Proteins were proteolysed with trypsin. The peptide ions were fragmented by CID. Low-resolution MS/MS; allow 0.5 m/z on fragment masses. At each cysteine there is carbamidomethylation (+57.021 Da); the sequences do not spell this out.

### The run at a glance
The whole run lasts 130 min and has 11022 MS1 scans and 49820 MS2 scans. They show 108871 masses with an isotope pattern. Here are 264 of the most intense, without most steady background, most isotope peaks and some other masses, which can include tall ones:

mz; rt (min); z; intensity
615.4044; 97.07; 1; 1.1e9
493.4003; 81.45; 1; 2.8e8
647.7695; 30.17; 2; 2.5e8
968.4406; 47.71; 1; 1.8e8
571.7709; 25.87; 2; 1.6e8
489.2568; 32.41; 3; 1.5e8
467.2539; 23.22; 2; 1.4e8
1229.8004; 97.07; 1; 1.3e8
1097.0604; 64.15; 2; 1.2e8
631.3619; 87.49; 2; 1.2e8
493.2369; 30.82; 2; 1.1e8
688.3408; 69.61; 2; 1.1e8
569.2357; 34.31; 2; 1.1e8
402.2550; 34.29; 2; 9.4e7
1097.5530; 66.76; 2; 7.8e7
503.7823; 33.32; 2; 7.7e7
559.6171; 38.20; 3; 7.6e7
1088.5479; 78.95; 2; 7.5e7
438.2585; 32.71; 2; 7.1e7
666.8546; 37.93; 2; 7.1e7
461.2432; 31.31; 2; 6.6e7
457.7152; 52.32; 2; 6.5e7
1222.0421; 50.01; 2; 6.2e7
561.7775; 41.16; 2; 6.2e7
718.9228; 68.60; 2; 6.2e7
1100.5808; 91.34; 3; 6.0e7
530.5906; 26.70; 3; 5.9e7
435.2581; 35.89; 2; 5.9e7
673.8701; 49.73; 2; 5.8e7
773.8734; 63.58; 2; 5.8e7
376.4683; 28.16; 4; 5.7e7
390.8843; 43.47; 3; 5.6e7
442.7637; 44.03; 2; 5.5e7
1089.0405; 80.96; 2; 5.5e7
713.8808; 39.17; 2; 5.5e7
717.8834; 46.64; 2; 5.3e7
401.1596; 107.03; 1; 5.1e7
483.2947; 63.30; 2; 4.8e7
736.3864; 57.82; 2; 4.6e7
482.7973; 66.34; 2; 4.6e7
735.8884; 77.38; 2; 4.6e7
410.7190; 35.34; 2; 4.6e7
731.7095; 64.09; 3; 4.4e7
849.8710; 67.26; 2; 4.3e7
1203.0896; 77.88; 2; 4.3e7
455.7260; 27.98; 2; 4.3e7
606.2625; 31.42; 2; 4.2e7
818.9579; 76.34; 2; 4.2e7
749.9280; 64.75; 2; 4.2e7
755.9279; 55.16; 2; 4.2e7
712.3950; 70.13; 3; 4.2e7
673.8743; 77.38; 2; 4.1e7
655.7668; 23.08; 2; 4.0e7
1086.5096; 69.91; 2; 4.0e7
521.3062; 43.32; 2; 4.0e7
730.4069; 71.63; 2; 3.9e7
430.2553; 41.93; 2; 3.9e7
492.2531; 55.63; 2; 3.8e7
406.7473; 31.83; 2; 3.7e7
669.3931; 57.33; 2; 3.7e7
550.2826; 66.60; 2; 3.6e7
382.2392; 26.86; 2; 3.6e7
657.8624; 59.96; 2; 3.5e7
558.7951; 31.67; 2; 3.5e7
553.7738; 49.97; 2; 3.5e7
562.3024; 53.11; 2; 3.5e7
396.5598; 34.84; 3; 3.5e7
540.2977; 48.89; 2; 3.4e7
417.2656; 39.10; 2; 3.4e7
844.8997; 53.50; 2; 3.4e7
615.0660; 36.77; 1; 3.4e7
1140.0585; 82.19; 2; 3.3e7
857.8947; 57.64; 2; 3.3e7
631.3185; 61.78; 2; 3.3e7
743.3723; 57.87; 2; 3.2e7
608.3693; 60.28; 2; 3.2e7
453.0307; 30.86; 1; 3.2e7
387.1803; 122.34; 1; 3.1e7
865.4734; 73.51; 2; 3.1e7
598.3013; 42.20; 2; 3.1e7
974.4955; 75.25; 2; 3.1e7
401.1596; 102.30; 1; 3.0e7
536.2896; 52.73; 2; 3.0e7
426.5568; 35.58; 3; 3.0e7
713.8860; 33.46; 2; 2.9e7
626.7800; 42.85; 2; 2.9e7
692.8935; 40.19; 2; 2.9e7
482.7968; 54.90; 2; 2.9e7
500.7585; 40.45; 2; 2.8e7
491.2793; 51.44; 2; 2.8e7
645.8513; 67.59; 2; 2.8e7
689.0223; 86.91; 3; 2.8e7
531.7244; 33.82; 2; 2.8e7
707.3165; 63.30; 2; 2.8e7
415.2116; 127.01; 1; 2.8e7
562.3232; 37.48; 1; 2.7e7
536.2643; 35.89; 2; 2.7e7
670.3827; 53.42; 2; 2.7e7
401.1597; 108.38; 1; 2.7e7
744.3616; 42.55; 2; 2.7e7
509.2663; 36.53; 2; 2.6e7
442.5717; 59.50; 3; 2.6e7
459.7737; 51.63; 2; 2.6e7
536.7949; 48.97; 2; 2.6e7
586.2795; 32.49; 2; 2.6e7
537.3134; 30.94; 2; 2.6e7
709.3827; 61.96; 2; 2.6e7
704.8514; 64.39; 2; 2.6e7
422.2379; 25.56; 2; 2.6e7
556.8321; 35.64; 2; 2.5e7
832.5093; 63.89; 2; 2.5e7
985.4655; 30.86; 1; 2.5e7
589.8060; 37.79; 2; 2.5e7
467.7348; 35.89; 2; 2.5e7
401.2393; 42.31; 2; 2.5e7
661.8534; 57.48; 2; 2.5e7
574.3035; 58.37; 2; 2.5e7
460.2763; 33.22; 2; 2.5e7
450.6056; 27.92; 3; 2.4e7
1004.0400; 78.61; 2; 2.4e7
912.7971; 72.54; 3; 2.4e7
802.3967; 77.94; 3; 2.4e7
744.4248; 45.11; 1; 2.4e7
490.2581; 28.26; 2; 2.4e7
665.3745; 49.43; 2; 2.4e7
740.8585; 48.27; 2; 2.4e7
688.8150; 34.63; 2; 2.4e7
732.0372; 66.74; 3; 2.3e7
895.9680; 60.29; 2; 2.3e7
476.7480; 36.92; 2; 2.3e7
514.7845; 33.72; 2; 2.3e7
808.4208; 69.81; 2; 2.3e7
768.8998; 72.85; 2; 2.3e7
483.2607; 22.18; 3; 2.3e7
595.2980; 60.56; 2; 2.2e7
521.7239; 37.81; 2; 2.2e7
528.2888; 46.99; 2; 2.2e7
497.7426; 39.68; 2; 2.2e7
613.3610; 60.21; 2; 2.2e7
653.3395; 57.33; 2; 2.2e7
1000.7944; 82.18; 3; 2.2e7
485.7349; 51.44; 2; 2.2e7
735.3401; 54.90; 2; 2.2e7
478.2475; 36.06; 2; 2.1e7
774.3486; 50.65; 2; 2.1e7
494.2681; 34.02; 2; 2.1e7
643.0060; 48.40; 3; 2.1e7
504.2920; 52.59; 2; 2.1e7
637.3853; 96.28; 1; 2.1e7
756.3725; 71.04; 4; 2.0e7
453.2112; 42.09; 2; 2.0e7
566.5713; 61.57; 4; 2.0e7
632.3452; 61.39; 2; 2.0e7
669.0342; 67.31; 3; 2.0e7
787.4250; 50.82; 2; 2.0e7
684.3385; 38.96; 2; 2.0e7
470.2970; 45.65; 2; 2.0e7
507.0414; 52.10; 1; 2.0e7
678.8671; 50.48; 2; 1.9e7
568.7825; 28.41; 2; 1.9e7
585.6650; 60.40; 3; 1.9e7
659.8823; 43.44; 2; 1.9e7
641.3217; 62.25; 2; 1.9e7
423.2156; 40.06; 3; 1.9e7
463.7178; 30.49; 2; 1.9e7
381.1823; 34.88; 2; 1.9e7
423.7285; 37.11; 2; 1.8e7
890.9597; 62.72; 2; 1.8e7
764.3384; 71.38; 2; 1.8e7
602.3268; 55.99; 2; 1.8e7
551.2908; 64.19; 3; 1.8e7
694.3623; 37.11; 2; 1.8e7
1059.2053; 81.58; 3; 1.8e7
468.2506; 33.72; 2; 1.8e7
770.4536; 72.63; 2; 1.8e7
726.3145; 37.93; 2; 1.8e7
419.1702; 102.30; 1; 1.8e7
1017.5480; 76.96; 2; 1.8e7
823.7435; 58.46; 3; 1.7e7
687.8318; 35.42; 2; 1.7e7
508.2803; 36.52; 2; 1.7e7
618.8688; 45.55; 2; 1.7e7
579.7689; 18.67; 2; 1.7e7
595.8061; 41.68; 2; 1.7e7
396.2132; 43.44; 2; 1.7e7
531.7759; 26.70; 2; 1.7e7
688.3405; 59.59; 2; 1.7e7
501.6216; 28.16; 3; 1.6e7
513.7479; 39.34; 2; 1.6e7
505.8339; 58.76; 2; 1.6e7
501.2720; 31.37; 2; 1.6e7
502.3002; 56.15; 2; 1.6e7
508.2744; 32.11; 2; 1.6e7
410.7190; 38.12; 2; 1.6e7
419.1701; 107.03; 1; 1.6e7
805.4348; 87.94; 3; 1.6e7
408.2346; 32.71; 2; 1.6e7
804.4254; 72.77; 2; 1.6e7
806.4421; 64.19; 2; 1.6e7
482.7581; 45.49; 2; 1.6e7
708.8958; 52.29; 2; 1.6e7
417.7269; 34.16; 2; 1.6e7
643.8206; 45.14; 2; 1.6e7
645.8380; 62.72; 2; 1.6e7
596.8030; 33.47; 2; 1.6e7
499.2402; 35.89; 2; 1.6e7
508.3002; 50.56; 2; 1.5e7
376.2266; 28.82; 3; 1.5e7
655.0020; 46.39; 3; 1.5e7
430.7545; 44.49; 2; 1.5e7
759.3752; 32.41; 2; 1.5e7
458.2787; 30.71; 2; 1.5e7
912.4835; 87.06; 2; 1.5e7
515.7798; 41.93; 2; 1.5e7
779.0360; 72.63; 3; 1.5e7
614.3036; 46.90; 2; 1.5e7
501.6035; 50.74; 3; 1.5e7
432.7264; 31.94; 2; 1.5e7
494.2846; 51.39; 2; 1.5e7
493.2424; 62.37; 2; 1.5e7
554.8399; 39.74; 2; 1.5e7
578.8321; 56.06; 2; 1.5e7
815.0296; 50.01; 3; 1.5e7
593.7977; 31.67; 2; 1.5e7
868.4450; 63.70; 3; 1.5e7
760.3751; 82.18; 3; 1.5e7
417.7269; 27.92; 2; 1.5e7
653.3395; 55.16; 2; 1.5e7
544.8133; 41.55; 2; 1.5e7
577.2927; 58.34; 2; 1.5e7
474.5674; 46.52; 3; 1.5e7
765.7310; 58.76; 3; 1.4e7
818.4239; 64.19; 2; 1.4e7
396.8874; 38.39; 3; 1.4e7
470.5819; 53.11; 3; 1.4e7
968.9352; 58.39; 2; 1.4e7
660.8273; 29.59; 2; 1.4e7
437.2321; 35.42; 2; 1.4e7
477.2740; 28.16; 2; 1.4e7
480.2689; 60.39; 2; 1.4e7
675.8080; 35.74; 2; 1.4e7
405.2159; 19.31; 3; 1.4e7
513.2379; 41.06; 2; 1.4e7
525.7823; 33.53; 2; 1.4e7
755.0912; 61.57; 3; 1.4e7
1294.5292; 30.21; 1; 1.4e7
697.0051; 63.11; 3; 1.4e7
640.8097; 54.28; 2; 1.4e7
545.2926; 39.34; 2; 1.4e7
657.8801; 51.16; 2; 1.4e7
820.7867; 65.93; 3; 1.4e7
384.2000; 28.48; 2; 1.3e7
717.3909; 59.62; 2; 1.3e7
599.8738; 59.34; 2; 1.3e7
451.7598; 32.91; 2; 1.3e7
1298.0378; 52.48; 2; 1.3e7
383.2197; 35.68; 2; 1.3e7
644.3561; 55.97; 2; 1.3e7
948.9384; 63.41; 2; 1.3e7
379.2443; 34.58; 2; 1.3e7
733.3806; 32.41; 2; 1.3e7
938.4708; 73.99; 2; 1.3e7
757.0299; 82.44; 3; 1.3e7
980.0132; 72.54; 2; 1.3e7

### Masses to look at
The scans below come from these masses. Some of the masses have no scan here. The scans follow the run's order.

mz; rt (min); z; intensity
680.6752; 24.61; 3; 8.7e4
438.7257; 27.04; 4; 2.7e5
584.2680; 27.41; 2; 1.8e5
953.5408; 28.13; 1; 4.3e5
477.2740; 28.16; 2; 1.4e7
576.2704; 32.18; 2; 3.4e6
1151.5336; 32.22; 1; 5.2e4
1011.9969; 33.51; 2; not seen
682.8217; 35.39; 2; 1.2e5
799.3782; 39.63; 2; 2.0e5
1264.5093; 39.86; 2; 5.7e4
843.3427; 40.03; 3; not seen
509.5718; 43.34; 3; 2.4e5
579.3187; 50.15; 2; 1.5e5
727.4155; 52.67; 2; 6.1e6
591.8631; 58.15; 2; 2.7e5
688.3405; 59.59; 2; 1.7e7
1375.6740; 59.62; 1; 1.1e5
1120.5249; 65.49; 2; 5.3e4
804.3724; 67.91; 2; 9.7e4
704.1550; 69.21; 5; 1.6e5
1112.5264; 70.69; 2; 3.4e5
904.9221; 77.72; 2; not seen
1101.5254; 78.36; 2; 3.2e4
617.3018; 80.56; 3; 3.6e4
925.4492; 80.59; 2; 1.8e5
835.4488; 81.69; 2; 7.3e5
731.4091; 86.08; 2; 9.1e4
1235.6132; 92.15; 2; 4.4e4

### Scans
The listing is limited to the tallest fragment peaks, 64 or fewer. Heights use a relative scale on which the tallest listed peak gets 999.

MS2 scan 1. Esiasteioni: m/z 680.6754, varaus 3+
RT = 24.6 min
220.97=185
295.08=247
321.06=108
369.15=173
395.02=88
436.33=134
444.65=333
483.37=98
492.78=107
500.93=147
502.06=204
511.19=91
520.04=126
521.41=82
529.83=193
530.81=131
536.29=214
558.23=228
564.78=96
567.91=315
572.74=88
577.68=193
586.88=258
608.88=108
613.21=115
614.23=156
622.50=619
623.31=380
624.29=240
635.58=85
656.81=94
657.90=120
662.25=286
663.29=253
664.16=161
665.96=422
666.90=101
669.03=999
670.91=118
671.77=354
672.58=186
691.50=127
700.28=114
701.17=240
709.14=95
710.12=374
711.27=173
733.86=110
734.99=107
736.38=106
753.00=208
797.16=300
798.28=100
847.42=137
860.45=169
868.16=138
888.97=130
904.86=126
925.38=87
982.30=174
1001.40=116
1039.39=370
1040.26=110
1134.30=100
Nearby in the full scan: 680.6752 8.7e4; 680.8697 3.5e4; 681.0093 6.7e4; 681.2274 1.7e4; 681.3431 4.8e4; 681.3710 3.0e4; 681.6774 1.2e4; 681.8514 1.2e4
Assignment: QHPIGQQVLGGGASSSSQSSK [high]
Fragment assignments: y3 (321.06), y5 (536.29), y7 (710.12), y8 (797.16), y9 (868.16), y10 (925.38), y11 (982.30), y12 (1039.39), b8^2 (444.65), b9 (1001.40), b10^2 (529.83), b11^2 (558.23), b12^2 (586.88), b13^2 (622.50), b14^2 (665.96), b15^2 (709.14), b16^2 (753.00), y13-18^2 (567.91), b18^2 or a8 (860.45), y7 13C (711.27), y8 13C (798.28), y12 13C (1040.26)

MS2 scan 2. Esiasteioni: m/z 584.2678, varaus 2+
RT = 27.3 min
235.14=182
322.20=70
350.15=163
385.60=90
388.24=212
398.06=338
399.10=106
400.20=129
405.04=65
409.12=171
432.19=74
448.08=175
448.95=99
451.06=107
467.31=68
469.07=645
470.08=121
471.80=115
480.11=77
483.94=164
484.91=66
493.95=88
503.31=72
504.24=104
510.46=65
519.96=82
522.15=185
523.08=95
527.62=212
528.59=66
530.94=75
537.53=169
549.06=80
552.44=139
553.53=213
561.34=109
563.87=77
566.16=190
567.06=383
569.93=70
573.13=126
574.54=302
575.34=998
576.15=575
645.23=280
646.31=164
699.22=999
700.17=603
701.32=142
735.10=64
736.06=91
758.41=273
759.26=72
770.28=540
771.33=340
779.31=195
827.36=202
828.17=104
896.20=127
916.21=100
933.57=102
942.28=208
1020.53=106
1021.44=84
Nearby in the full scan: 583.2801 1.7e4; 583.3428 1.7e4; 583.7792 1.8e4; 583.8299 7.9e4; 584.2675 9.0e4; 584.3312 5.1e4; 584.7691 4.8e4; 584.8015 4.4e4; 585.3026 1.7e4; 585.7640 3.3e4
Assignment: M[Oxidation]SYAPVACPR [high]
Fragment assignments: y3 (432.19), y4 (503.31), y6 (699.22), y6^2 (350.15), y7 (770.28), y7^2 (385.60), y8^2 (467.31), y9 (1020.53), b2 (235.14), b3 (398.06), b4 (469.07), b5 (566.16), b8 (896.20), b4-18 (451.06), parent-18^2 (575.34), b3 13C (399.10), b4 13C (470.08), y7 13C (771.33), y9 13C (1021.44)

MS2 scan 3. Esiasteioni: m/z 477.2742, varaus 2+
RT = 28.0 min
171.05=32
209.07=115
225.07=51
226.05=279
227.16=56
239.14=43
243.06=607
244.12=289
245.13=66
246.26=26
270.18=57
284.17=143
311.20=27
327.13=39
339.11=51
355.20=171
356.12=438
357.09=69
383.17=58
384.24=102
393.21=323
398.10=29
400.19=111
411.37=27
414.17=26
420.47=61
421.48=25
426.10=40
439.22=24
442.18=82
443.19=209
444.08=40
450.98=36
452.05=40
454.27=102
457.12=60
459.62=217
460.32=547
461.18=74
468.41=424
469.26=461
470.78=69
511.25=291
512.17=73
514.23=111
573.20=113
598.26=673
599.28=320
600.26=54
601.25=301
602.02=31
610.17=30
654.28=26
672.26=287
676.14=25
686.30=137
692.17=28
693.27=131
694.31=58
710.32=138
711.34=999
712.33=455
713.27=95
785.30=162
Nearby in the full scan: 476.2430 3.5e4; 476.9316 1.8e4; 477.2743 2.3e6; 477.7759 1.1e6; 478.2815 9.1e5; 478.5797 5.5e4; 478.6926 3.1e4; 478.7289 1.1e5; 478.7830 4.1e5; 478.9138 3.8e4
Assignment: NQLSGPLPK [high]
Fragment assignments: y2 (244.12), y4 (454.27), y5 (511.25), y6 (598.26), y7 (711.34), b2 (243.06), b3 (356.12), b4 (443.19), b7 (710.32), b2-18 (225.07), b3-17 (339.11), b4-17 (426.10), b7-17 (693.27), b2-17 or y2-18 (226.05), parent-18^2 (468.41), b4 13C (444.08), y5 13C (512.17), y6 13C (599.28), y7 13C (712.33)

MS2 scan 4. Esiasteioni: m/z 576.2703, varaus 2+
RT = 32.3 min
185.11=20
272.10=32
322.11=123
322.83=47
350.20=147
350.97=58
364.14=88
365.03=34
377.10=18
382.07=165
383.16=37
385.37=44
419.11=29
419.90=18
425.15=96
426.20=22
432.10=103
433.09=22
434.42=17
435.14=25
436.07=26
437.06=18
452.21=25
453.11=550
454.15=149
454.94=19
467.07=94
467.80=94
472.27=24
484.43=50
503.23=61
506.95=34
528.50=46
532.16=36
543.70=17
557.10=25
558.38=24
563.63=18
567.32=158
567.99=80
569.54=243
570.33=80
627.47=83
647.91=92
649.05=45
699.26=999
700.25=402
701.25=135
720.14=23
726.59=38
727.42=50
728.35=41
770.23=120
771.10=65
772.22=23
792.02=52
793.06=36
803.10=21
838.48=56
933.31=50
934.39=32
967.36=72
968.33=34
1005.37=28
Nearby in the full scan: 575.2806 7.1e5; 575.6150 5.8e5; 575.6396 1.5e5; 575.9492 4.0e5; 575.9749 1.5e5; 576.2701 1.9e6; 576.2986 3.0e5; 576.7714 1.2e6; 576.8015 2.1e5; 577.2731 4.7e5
Relative to scan 2, the neutral mass is about 15.99 Da lighter. The peaks in common include that scan's y3, y4, y6, y6^2, y7 and y8^2. Shifted by that mass: scan 2's b3 to 382.07, b4 to 453.11.
Assignment: MSYAPVACPR [high]
Fragment assignments: y2 (272.10), y3 (432.10), y4 (503.23), y6 (699.26), y6^2 (350.20), y7 (770.23), y8 (933.31), y8^2 (467.07), b3 (382.07), b4 (453.11), b7 (720.14), b3-18 (364.14), b4-18 (435.14), b5-18 (532.16), a4 (425.15), parent-18^2 (567.32), b3 13C (383.16), y3 13C (433.09), b4 13C (454.15), y6 13C (700.25), y7 13C (771.10), y8 13C (934.39)

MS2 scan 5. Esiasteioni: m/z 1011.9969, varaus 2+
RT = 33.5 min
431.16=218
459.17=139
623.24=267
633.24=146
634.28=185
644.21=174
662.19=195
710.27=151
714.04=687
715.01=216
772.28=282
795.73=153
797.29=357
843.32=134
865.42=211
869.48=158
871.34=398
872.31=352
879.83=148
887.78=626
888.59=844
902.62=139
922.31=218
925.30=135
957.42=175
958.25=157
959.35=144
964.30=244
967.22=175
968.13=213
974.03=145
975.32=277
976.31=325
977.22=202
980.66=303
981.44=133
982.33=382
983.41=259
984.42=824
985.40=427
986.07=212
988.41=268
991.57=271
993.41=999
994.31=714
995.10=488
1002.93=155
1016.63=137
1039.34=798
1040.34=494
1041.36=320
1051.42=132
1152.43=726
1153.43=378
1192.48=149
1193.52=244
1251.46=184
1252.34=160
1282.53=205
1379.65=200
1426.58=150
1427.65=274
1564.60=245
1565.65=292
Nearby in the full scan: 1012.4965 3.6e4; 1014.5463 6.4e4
Compared with scan 1, the neutral mass is about 17.03 Da lighter. Recurring here: scan 1's y7, y8, y10, y11 and y12. Shifted by that mass: that scan's b9 to 984.42.
Assignment: [Gln->pyro-Glu]-QHPIGQQVLGGGASSSSQSSK [high]
Fragment assignments: y6 (623.24), y7 (710.27), y8 (797.29), y10 (925.30), y11 (982.33), y12 (1039.34), y13 (1152.43), y14 (1251.46), y15 (1379.65), y17 (1564.60), y19^2 (887.78), b4 (459.17), b6 (644.21), b7 (772.28), b8 (871.34), b9 (984.42), y11-18 (964.30), a8 (843.32), a4 or y4-18 (431.16), parent-18^2 (1002.93), y11 13C (983.41), b9 13C (985.40), y12 13C (1040.34), y13 13C (1153.43), y14 13C (1252.34), y17 13C (1565.65)

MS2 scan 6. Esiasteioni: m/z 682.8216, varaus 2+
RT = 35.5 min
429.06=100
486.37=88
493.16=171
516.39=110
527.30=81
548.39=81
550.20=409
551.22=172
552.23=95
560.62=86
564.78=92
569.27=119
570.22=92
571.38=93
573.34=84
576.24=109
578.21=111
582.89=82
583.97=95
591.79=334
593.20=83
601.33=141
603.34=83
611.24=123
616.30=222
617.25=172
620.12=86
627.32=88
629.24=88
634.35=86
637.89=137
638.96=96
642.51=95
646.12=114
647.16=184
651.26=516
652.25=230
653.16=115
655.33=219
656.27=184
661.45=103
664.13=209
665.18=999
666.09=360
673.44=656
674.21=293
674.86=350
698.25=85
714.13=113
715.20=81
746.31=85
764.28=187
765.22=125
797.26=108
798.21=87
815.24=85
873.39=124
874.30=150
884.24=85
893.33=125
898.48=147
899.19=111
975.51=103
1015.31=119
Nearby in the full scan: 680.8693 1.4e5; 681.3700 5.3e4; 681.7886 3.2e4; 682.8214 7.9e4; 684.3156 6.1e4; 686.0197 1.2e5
Assignment: LDDQELTGSMQK [high]
Fragment assignments: y4 (493.16), y5 (550.20), y6 (651.26), y7 (764.28), y8 (893.33), b5 (601.33), b7 (815.24), y7-18 (746.31), b7-18 (797.26), parent-18^2 (673.44), y5 13C (551.22), y6 13C (652.25)

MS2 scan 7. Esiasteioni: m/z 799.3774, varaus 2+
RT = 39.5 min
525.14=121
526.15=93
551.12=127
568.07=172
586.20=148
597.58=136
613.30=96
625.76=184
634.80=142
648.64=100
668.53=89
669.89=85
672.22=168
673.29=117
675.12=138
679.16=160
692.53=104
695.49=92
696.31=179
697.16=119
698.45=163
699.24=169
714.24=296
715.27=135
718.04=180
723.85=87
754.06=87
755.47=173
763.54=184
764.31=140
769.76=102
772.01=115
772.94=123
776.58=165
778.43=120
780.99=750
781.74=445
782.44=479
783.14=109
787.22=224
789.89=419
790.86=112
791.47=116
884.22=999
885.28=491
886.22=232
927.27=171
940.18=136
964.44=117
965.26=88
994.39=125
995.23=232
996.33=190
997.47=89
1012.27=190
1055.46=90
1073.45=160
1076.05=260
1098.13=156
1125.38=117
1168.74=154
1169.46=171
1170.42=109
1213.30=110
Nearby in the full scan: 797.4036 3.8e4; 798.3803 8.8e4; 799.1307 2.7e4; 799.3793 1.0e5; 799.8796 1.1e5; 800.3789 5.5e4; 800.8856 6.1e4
Assignment: SPSNSIQPDFYTNK [high]
Fragment assignments: y4 (525.14), y5 (672.22), y6 (787.22), y7 (884.22), y8 (1012.27), y9 (1125.38), b6 (586.20), b7 (714.24), b10 (1073.45), y8-18 (994.39), b6-18 (568.07), parent-18^2 (789.89), b7 13C (715.27), y7 13C (885.28)

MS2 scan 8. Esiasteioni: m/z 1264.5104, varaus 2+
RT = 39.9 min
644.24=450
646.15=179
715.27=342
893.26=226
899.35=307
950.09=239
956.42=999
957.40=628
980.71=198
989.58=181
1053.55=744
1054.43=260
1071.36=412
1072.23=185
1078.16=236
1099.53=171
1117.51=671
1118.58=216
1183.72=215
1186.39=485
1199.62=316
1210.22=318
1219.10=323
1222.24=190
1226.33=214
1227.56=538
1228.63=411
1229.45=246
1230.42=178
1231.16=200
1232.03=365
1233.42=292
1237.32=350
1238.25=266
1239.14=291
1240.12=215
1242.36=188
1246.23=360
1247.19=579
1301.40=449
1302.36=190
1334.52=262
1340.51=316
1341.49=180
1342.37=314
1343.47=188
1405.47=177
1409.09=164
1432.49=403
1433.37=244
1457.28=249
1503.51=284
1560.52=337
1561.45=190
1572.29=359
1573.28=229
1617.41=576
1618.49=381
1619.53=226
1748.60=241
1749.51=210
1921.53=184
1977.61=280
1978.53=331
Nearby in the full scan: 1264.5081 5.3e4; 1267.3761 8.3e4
Assignment: MYQGAGGDMGGAMDDDGPSAGASGAGPK [high]
Fragment assignments: y8 (644.24), y9 (715.27), y11 (899.35), y12 (956.42), y13 (1071.36), y14 (1186.39), y15 (1301.40), y16 (1432.49), y17 (1503.51), y18 (1560.52), y19 (1617.41), y20 (1748.60), y23 (1977.61), y23^2 (989.58), y25^2 (1053.55), y26^2 (1117.51), b14 (1342.37), b15 (1457.28), b16 (1572.29), b9-18 (893.26), b10-18 (950.09), b12-18 (1078.16), b13-17 (1210.22), y12 13C (957.40), y13 13C (1072.23), y15 13C (1302.36), b14 13C (1343.47), y16 13C (1433.37), y18 13C (1561.45), b16 13C (1573.28), y19 13C (1618.49), y20 13C (1749.51), y23 13C (1978.53)

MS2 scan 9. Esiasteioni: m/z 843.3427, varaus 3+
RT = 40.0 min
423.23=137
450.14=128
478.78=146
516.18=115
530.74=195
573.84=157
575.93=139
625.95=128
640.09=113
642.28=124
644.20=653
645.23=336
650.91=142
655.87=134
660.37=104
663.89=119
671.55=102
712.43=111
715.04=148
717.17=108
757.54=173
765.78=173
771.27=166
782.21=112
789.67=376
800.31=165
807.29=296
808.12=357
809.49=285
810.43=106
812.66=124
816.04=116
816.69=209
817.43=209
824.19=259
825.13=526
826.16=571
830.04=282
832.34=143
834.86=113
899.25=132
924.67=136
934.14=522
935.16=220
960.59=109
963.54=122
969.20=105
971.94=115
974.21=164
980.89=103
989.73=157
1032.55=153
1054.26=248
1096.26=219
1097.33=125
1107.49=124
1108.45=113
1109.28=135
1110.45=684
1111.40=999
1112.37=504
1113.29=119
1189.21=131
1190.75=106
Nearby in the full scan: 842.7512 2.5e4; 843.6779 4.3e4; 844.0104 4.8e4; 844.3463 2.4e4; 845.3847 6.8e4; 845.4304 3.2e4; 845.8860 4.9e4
Assignment: MYQGAGGDMGGAMDDDGPSAGASGAGPK [fairly high]
Fragment assignments: y6 (516.18), y8 (644.20), y16^2 (717.17), y19^2 (809.49), y23^2 (989.73), b3 (423.23), b20-18^2 (934.14), y8 13C (645.23)

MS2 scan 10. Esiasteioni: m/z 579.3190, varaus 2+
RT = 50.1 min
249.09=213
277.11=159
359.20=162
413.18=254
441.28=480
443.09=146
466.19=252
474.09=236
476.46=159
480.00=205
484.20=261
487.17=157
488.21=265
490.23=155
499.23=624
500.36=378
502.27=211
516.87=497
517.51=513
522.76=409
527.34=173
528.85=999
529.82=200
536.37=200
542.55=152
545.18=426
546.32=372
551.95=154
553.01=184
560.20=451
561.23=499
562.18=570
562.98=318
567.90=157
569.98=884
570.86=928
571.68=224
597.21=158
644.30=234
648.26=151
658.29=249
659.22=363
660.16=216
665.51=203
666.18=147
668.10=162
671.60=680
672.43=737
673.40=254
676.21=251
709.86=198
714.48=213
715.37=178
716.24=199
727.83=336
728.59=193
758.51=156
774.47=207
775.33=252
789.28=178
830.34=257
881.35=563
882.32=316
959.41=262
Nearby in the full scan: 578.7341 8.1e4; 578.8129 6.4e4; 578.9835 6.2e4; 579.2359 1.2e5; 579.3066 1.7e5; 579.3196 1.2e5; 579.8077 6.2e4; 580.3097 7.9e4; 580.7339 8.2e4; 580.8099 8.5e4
Assignment: unidentified

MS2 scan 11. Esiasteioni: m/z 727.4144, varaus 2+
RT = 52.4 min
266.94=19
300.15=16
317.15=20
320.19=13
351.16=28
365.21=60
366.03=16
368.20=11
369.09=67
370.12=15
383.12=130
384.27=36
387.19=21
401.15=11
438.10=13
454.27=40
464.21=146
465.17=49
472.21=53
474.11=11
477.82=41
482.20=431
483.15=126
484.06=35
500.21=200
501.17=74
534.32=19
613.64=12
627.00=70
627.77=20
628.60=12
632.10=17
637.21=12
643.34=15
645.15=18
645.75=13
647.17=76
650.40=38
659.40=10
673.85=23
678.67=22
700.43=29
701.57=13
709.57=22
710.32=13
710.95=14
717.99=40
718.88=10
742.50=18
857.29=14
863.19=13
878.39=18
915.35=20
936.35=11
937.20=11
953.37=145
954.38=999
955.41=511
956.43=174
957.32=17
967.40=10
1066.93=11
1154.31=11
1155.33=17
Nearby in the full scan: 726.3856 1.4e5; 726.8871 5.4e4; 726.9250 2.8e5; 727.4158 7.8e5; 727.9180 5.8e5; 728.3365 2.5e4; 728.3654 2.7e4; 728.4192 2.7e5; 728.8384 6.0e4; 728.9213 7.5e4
Assignment: TVVSIPDGPSALAVK [high]
Fragment assignments: y10 (954.38), y10^2 (477.82), b4 (387.19), b5 (500.21), b10 (953.37), b4-18 (369.09), b5-18 (482.20), a5 (472.21), b4-18 13C (370.12), b5-18 13C (483.15), y10 13C (955.41)

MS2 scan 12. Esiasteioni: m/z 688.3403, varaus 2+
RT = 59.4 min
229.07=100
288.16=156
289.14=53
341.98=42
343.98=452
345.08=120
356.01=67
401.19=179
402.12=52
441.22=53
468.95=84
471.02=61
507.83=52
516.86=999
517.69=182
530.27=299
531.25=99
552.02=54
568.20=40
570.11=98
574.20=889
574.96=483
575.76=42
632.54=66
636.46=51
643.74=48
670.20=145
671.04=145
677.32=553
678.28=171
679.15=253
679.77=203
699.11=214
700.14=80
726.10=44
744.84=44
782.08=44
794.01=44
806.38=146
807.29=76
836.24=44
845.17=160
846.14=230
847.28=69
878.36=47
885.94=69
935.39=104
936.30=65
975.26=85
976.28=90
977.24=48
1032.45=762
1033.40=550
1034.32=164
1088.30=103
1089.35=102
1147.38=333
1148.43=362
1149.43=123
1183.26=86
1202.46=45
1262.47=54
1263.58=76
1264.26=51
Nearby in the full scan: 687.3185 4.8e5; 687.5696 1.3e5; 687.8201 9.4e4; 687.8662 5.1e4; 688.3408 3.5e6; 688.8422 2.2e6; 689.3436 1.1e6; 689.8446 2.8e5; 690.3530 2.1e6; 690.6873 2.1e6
Assignment: IDDPEEFEILR [high]
Fragment assignments: y2 (288.16), y3 (401.19), y4 (530.27), y5 (677.32), y6 (806.38), y7 (935.39), y8 (1032.45), y8^2 (516.86), y9 (1147.38), y9^2 (574.20), y10 (1262.47), b2 (229.07), b3 (343.98), b4 (441.22), b5 (570.11), b6 (699.11), b7 (846.14), b8 (975.26), b9 (1088.30), parent-18^2 (679.15), y3 13C (402.12), y4 13C (531.25), y5 13C (678.28), b6 13C (700.14), y6 13C (807.29), b7 13C (847.28), y7 13C (936.30), y8 13C (1033.40)

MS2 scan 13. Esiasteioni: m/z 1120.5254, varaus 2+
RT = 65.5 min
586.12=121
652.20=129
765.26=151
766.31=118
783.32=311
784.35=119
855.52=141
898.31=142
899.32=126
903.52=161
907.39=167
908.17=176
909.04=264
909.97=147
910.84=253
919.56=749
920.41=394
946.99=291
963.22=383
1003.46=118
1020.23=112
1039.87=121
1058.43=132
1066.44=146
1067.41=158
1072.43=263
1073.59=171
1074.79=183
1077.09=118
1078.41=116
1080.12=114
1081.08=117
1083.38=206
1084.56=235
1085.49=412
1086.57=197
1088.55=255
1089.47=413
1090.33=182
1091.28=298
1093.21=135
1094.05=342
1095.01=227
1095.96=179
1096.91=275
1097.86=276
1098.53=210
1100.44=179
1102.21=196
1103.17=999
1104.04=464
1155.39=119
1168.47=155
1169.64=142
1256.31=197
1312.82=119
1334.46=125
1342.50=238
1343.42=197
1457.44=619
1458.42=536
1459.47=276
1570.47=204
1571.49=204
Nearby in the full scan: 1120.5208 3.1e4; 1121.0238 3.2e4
Assignment: LSDSPGLIN[Deamidated]SSPYEEGWM[Oxidation]IK [fairly high]
Fragment assignments: y7 (908.17), y9 (1168.47), y11 (1342.50), y12 (1457.44), y13 (1570.47), y16^2 (919.56), y17^2 (963.22), b8 (783.32), b9 (898.31), b11 (1072.43), b7-18 (652.20), b8-18 (765.26), b8 13C (784.35), b11 13C (1073.59), y11 13C (1343.42), y12 13C (1458.42), y13 13C (1571.49)

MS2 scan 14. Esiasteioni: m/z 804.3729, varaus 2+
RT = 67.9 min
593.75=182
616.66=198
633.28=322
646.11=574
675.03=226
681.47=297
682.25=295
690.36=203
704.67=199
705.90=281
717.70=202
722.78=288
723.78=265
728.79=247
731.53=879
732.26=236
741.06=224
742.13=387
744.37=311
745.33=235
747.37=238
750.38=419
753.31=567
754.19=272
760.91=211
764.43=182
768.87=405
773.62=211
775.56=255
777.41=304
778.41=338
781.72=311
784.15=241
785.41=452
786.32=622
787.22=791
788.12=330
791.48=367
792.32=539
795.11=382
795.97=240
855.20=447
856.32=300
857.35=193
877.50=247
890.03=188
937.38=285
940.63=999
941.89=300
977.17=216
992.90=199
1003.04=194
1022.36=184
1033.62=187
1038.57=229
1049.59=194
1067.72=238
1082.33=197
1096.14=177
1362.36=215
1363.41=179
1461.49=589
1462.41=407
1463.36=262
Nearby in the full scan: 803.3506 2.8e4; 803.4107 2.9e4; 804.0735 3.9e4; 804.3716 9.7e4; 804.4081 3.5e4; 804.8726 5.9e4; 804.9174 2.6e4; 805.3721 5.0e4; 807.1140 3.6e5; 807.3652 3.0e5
Assignment: DPTQQTAIDNFMVQ [low]
Fragment assignments: y6 (753.31), y8 (937.38), y9 (1038.57), b7 (742.13), b8 (855.20), b12 (1362.36), b13 (1461.49), parent-18^2 (795.11), y6 13C (754.19), b8 13C (856.32), b12 13C (1363.41), b13 13C (1462.41)

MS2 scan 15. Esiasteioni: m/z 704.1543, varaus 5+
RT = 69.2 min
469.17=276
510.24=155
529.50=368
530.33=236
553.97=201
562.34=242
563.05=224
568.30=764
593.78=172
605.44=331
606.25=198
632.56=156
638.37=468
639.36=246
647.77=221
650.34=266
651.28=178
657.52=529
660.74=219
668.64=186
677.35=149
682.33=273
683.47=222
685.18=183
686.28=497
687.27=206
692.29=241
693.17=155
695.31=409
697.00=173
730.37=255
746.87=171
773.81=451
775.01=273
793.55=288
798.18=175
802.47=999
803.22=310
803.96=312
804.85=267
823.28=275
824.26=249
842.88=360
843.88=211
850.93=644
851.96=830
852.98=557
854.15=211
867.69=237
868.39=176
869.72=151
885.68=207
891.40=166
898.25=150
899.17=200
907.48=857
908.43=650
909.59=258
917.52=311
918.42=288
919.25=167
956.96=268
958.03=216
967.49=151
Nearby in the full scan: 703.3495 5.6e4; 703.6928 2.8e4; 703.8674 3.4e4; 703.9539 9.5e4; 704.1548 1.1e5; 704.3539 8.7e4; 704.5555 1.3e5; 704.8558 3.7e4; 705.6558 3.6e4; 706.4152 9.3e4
Assignment: HELGMNYNFIRPDLIVGSCLQSPEDVDKLR as its M+1 isotope [fairly high]
Fragment assignments: y15^2 (851.96), b5 (568.30), b6 (682.33), b9^2 (553.97), b14^2 (850.93), b15^2 (907.48), b15^3 (605.44), b17^3 (657.52)

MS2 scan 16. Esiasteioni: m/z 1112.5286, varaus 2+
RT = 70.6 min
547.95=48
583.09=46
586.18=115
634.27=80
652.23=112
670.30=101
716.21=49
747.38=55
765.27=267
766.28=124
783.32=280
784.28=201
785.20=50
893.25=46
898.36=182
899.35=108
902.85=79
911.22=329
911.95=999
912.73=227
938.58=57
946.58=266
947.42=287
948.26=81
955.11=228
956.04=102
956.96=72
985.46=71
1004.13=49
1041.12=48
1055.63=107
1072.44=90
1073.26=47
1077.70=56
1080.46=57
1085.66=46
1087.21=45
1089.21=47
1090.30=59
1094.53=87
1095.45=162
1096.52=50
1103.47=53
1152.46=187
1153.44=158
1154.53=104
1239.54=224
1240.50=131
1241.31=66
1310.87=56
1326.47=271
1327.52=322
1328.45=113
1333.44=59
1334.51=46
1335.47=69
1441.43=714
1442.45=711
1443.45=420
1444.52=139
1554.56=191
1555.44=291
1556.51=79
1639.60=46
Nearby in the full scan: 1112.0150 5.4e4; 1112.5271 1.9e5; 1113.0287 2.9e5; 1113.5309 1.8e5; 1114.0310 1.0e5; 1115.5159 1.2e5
Compared with scan 13, the neutral mass is about 15.99 Da lighter. Shared peaks include that scan's b8, b9 and b11. Moved by the same mass, divided by the ion's charge: scan 13's y9 to 1152.46, y11 to 1326.47, y12 to 1441.43, y13 to 1554.56, y16^2 to 911.22.
Assignment: LSDSPGLIN[Deamidated]SSPYEEGWMIK [fairly high]
Fragment assignments: y5 (634.27), y9 (1152.46), y10 (1239.54), y11 (1326.47), y12 (1441.43), y13 (1554.56), y16^2 (911.22), y17^2 (955.11), b7 (670.30), b8 (783.32), b9 (898.36), b10 (985.46), b11 (1072.44), b7-18 (652.23), b8-18 (765.27), parent-18^2 (1103.47), b8-18 13C (766.28), b9 13C (899.35), b11 13C (1073.26), y9 13C (1153.44), y10 13C (1240.50), y12 13C (1442.45)

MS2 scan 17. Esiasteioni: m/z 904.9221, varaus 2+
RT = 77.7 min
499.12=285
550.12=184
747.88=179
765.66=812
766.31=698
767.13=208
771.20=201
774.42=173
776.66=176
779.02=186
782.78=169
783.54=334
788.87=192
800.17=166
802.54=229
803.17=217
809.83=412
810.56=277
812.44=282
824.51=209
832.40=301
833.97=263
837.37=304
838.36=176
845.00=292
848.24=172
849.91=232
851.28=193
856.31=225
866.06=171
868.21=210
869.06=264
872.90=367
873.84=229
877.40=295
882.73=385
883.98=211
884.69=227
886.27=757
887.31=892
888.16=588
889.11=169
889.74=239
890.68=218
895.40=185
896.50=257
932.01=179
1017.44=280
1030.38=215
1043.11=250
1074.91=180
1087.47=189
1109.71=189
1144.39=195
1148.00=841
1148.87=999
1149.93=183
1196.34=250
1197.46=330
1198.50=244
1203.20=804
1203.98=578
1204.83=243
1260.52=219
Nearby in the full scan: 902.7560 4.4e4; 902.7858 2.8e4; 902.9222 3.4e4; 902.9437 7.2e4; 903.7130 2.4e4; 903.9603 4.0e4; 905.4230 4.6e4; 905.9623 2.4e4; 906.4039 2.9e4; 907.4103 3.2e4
Assignment: GMIEEALEVATDPDYR [fairly high]
Fragment assignments: y4 (550.12), y6 (766.31), y7 (837.37), b11 (1144.39), y6 13C (767.13), y7 13C (838.36)

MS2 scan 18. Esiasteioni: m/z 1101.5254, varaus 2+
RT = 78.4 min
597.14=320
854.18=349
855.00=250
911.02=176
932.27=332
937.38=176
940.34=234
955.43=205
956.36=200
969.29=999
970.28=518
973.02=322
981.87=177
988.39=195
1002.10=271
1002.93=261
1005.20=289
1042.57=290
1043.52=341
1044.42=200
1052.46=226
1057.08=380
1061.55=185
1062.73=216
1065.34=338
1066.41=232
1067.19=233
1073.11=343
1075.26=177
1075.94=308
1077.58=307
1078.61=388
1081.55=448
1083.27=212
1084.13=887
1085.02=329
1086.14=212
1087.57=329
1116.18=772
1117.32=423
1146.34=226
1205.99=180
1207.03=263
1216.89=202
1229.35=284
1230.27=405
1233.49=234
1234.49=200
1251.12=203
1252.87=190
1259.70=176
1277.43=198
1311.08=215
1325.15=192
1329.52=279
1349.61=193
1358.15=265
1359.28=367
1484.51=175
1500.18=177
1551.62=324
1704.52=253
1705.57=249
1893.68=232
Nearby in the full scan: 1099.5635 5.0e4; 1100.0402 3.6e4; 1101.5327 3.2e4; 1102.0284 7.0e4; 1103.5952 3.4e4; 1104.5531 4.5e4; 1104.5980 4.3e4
Assignment: VVSLVCWELFDEQSAEYK [high]
Fragment assignments: y5 (597.14), y7 (854.18), y8 (969.29), y9 (1116.18), y10 (1229.35), y13 (1704.52), b10 (1233.49), b8-18 (955.43), y8 13C (970.28), y9 13C (1117.32), b10 13C (1234.49), y13 13C (1705.57)

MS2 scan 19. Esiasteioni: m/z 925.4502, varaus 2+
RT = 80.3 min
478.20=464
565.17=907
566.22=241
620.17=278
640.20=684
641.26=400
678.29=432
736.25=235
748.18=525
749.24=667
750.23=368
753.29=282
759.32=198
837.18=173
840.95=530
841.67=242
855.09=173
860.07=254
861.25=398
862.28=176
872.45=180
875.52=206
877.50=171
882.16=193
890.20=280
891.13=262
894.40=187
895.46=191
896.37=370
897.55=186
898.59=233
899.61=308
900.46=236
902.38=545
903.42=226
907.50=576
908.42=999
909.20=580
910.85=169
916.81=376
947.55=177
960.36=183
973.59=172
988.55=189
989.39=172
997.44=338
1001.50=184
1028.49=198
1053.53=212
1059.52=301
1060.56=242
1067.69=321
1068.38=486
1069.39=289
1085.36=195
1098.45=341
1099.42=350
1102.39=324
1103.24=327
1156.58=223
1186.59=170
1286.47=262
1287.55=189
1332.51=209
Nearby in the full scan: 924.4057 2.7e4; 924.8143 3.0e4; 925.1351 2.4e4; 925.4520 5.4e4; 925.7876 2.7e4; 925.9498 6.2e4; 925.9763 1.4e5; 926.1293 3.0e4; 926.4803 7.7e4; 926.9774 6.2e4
Assignment: IECDPFQVIQTWTGR [fairly high]
Fragment assignments: y5 (620.17), y6 (748.18), y7 (861.25), y8 (960.36), y11 (1332.51), b7 (890.20), b9 (1102.39), b9-17 (1085.36), y7 13C (862.28)

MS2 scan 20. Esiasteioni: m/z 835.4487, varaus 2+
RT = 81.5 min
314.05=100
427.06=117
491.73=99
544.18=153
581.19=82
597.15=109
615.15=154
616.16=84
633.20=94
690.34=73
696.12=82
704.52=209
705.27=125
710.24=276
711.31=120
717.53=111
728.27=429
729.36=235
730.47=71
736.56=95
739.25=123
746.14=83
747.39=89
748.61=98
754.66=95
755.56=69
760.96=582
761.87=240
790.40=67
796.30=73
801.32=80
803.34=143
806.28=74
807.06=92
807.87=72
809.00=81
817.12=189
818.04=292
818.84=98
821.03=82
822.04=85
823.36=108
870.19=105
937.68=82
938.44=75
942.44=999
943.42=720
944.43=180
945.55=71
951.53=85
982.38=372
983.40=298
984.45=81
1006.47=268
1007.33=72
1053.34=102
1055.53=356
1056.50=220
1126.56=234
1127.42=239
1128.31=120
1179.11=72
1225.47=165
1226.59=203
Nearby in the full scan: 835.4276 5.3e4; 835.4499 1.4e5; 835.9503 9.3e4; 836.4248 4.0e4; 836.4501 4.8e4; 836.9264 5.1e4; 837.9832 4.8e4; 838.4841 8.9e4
Assignment: DESIVALPVDELIEK [fairly high]
Fragment assignments: y8 (942.44), y9 (1055.53), y10 (1126.56), b5 (544.18), b6 (615.15), b7 (728.27), b3-18 (314.05), b4-18 (427.06), b6-18 (597.15), b7-18 (710.24), b7-18 13C (711.31), b7 13C (729.36), y8 13C (943.42), y9 13C (1056.50)

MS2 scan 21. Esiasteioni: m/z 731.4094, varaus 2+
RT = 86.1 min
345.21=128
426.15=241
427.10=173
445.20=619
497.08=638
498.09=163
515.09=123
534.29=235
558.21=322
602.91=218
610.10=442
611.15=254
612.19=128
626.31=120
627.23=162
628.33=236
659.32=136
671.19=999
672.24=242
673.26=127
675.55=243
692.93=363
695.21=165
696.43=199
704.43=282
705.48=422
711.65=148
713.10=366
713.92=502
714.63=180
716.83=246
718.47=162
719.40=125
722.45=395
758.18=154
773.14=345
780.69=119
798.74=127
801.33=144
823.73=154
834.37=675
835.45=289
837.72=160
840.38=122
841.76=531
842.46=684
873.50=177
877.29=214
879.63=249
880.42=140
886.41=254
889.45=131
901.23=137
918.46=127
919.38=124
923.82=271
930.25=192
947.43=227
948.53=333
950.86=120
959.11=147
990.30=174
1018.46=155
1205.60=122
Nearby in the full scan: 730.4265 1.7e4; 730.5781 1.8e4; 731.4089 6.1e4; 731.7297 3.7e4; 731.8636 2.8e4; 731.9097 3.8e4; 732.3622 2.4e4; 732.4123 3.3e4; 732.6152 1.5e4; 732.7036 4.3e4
Assignment: EQWALYILNAIK [high]
Fragment assignments: y4 (445.20), y5 (558.21), y6 (671.19), y7 (834.37), y8 (947.43), y9 (1018.46), y10^2 (602.91), b4 (515.09), b5 (628.33), b3-18 (426.15), b4-18 (497.08), b5-18 (610.10), b7-18 (886.41), parent-18^2 (722.45), y6 13C (672.24), y7 13C (835.45)

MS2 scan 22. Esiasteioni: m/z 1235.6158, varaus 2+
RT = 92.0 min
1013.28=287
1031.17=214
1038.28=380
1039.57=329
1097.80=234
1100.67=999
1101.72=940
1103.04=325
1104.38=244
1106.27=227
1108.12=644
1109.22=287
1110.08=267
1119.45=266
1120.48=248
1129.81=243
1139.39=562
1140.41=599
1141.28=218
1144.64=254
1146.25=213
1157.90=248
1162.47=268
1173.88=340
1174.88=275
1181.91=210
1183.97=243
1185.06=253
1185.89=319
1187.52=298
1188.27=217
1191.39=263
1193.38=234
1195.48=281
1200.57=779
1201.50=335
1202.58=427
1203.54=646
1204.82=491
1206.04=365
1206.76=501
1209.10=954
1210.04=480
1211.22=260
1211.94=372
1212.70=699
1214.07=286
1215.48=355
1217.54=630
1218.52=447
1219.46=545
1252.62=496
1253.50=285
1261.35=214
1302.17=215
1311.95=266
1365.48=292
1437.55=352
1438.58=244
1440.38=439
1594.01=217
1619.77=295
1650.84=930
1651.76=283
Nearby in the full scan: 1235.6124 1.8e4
Assignment: FNLSQNAGSWLLTTYLDEELR [fairly high]
Fragment assignments: y8 (1038.28), y9 (1139.39), y10 (1252.62), y11 (1365.48), y10 13C (1253.50)

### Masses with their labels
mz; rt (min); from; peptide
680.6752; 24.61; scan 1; QHPIGQQVLGGGASSSSQSSK
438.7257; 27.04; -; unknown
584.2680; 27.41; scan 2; M[Oxidation]SYAPVACPR
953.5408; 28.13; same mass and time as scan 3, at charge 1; NQLSGPLPK
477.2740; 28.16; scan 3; NQLSGPLPK
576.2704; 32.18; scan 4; MSYAPVACPR
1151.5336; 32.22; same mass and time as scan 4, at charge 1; MSYAPVACPR
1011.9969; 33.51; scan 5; [Gln->pyro-Glu]-QHPIGQQVLGGGASSSSQSSK
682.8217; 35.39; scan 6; LDDQELTGSMQK
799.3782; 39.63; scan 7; SPSNSIQPDFYTNK
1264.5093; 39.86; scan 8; MYQGAGGDMGGAMDDDGPSAGASGAGPK
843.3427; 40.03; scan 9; MYQGAGGDMGGAMDDDGPSAGASGAGPK
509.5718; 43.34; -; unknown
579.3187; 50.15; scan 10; unknown
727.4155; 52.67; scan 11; TVVSIPDGPSALAVK
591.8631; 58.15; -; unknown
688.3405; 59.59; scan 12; IDDPEEFEILR
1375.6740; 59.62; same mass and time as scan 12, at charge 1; IDDPEEFEILR
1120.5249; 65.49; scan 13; LSDSPGLIN[Deamidated]SSPYEEGWM[Oxidation]IK
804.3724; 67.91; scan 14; DPTQQTAIDNFMVQ (only a guess)
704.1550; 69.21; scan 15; HELGMNYNFIRPDLIVGSCLQSPEDVDKLR as its M+1 isotope
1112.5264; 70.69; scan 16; LSDSPGLIN[Deamidated]SSPYEEGWMIK
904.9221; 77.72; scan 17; GMIEEALEVATDPDYR
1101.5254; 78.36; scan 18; VVSLVCWELFDEQSAEYK
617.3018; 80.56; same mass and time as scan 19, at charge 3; IECDPFQVIQTWTGR
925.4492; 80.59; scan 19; IECDPFQVIQTWTGR
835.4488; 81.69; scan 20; DESIVALPVDELIEK
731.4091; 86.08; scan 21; EQWALYILNAIK
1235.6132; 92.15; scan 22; FNLSQNAGSWLLTTYLDEELR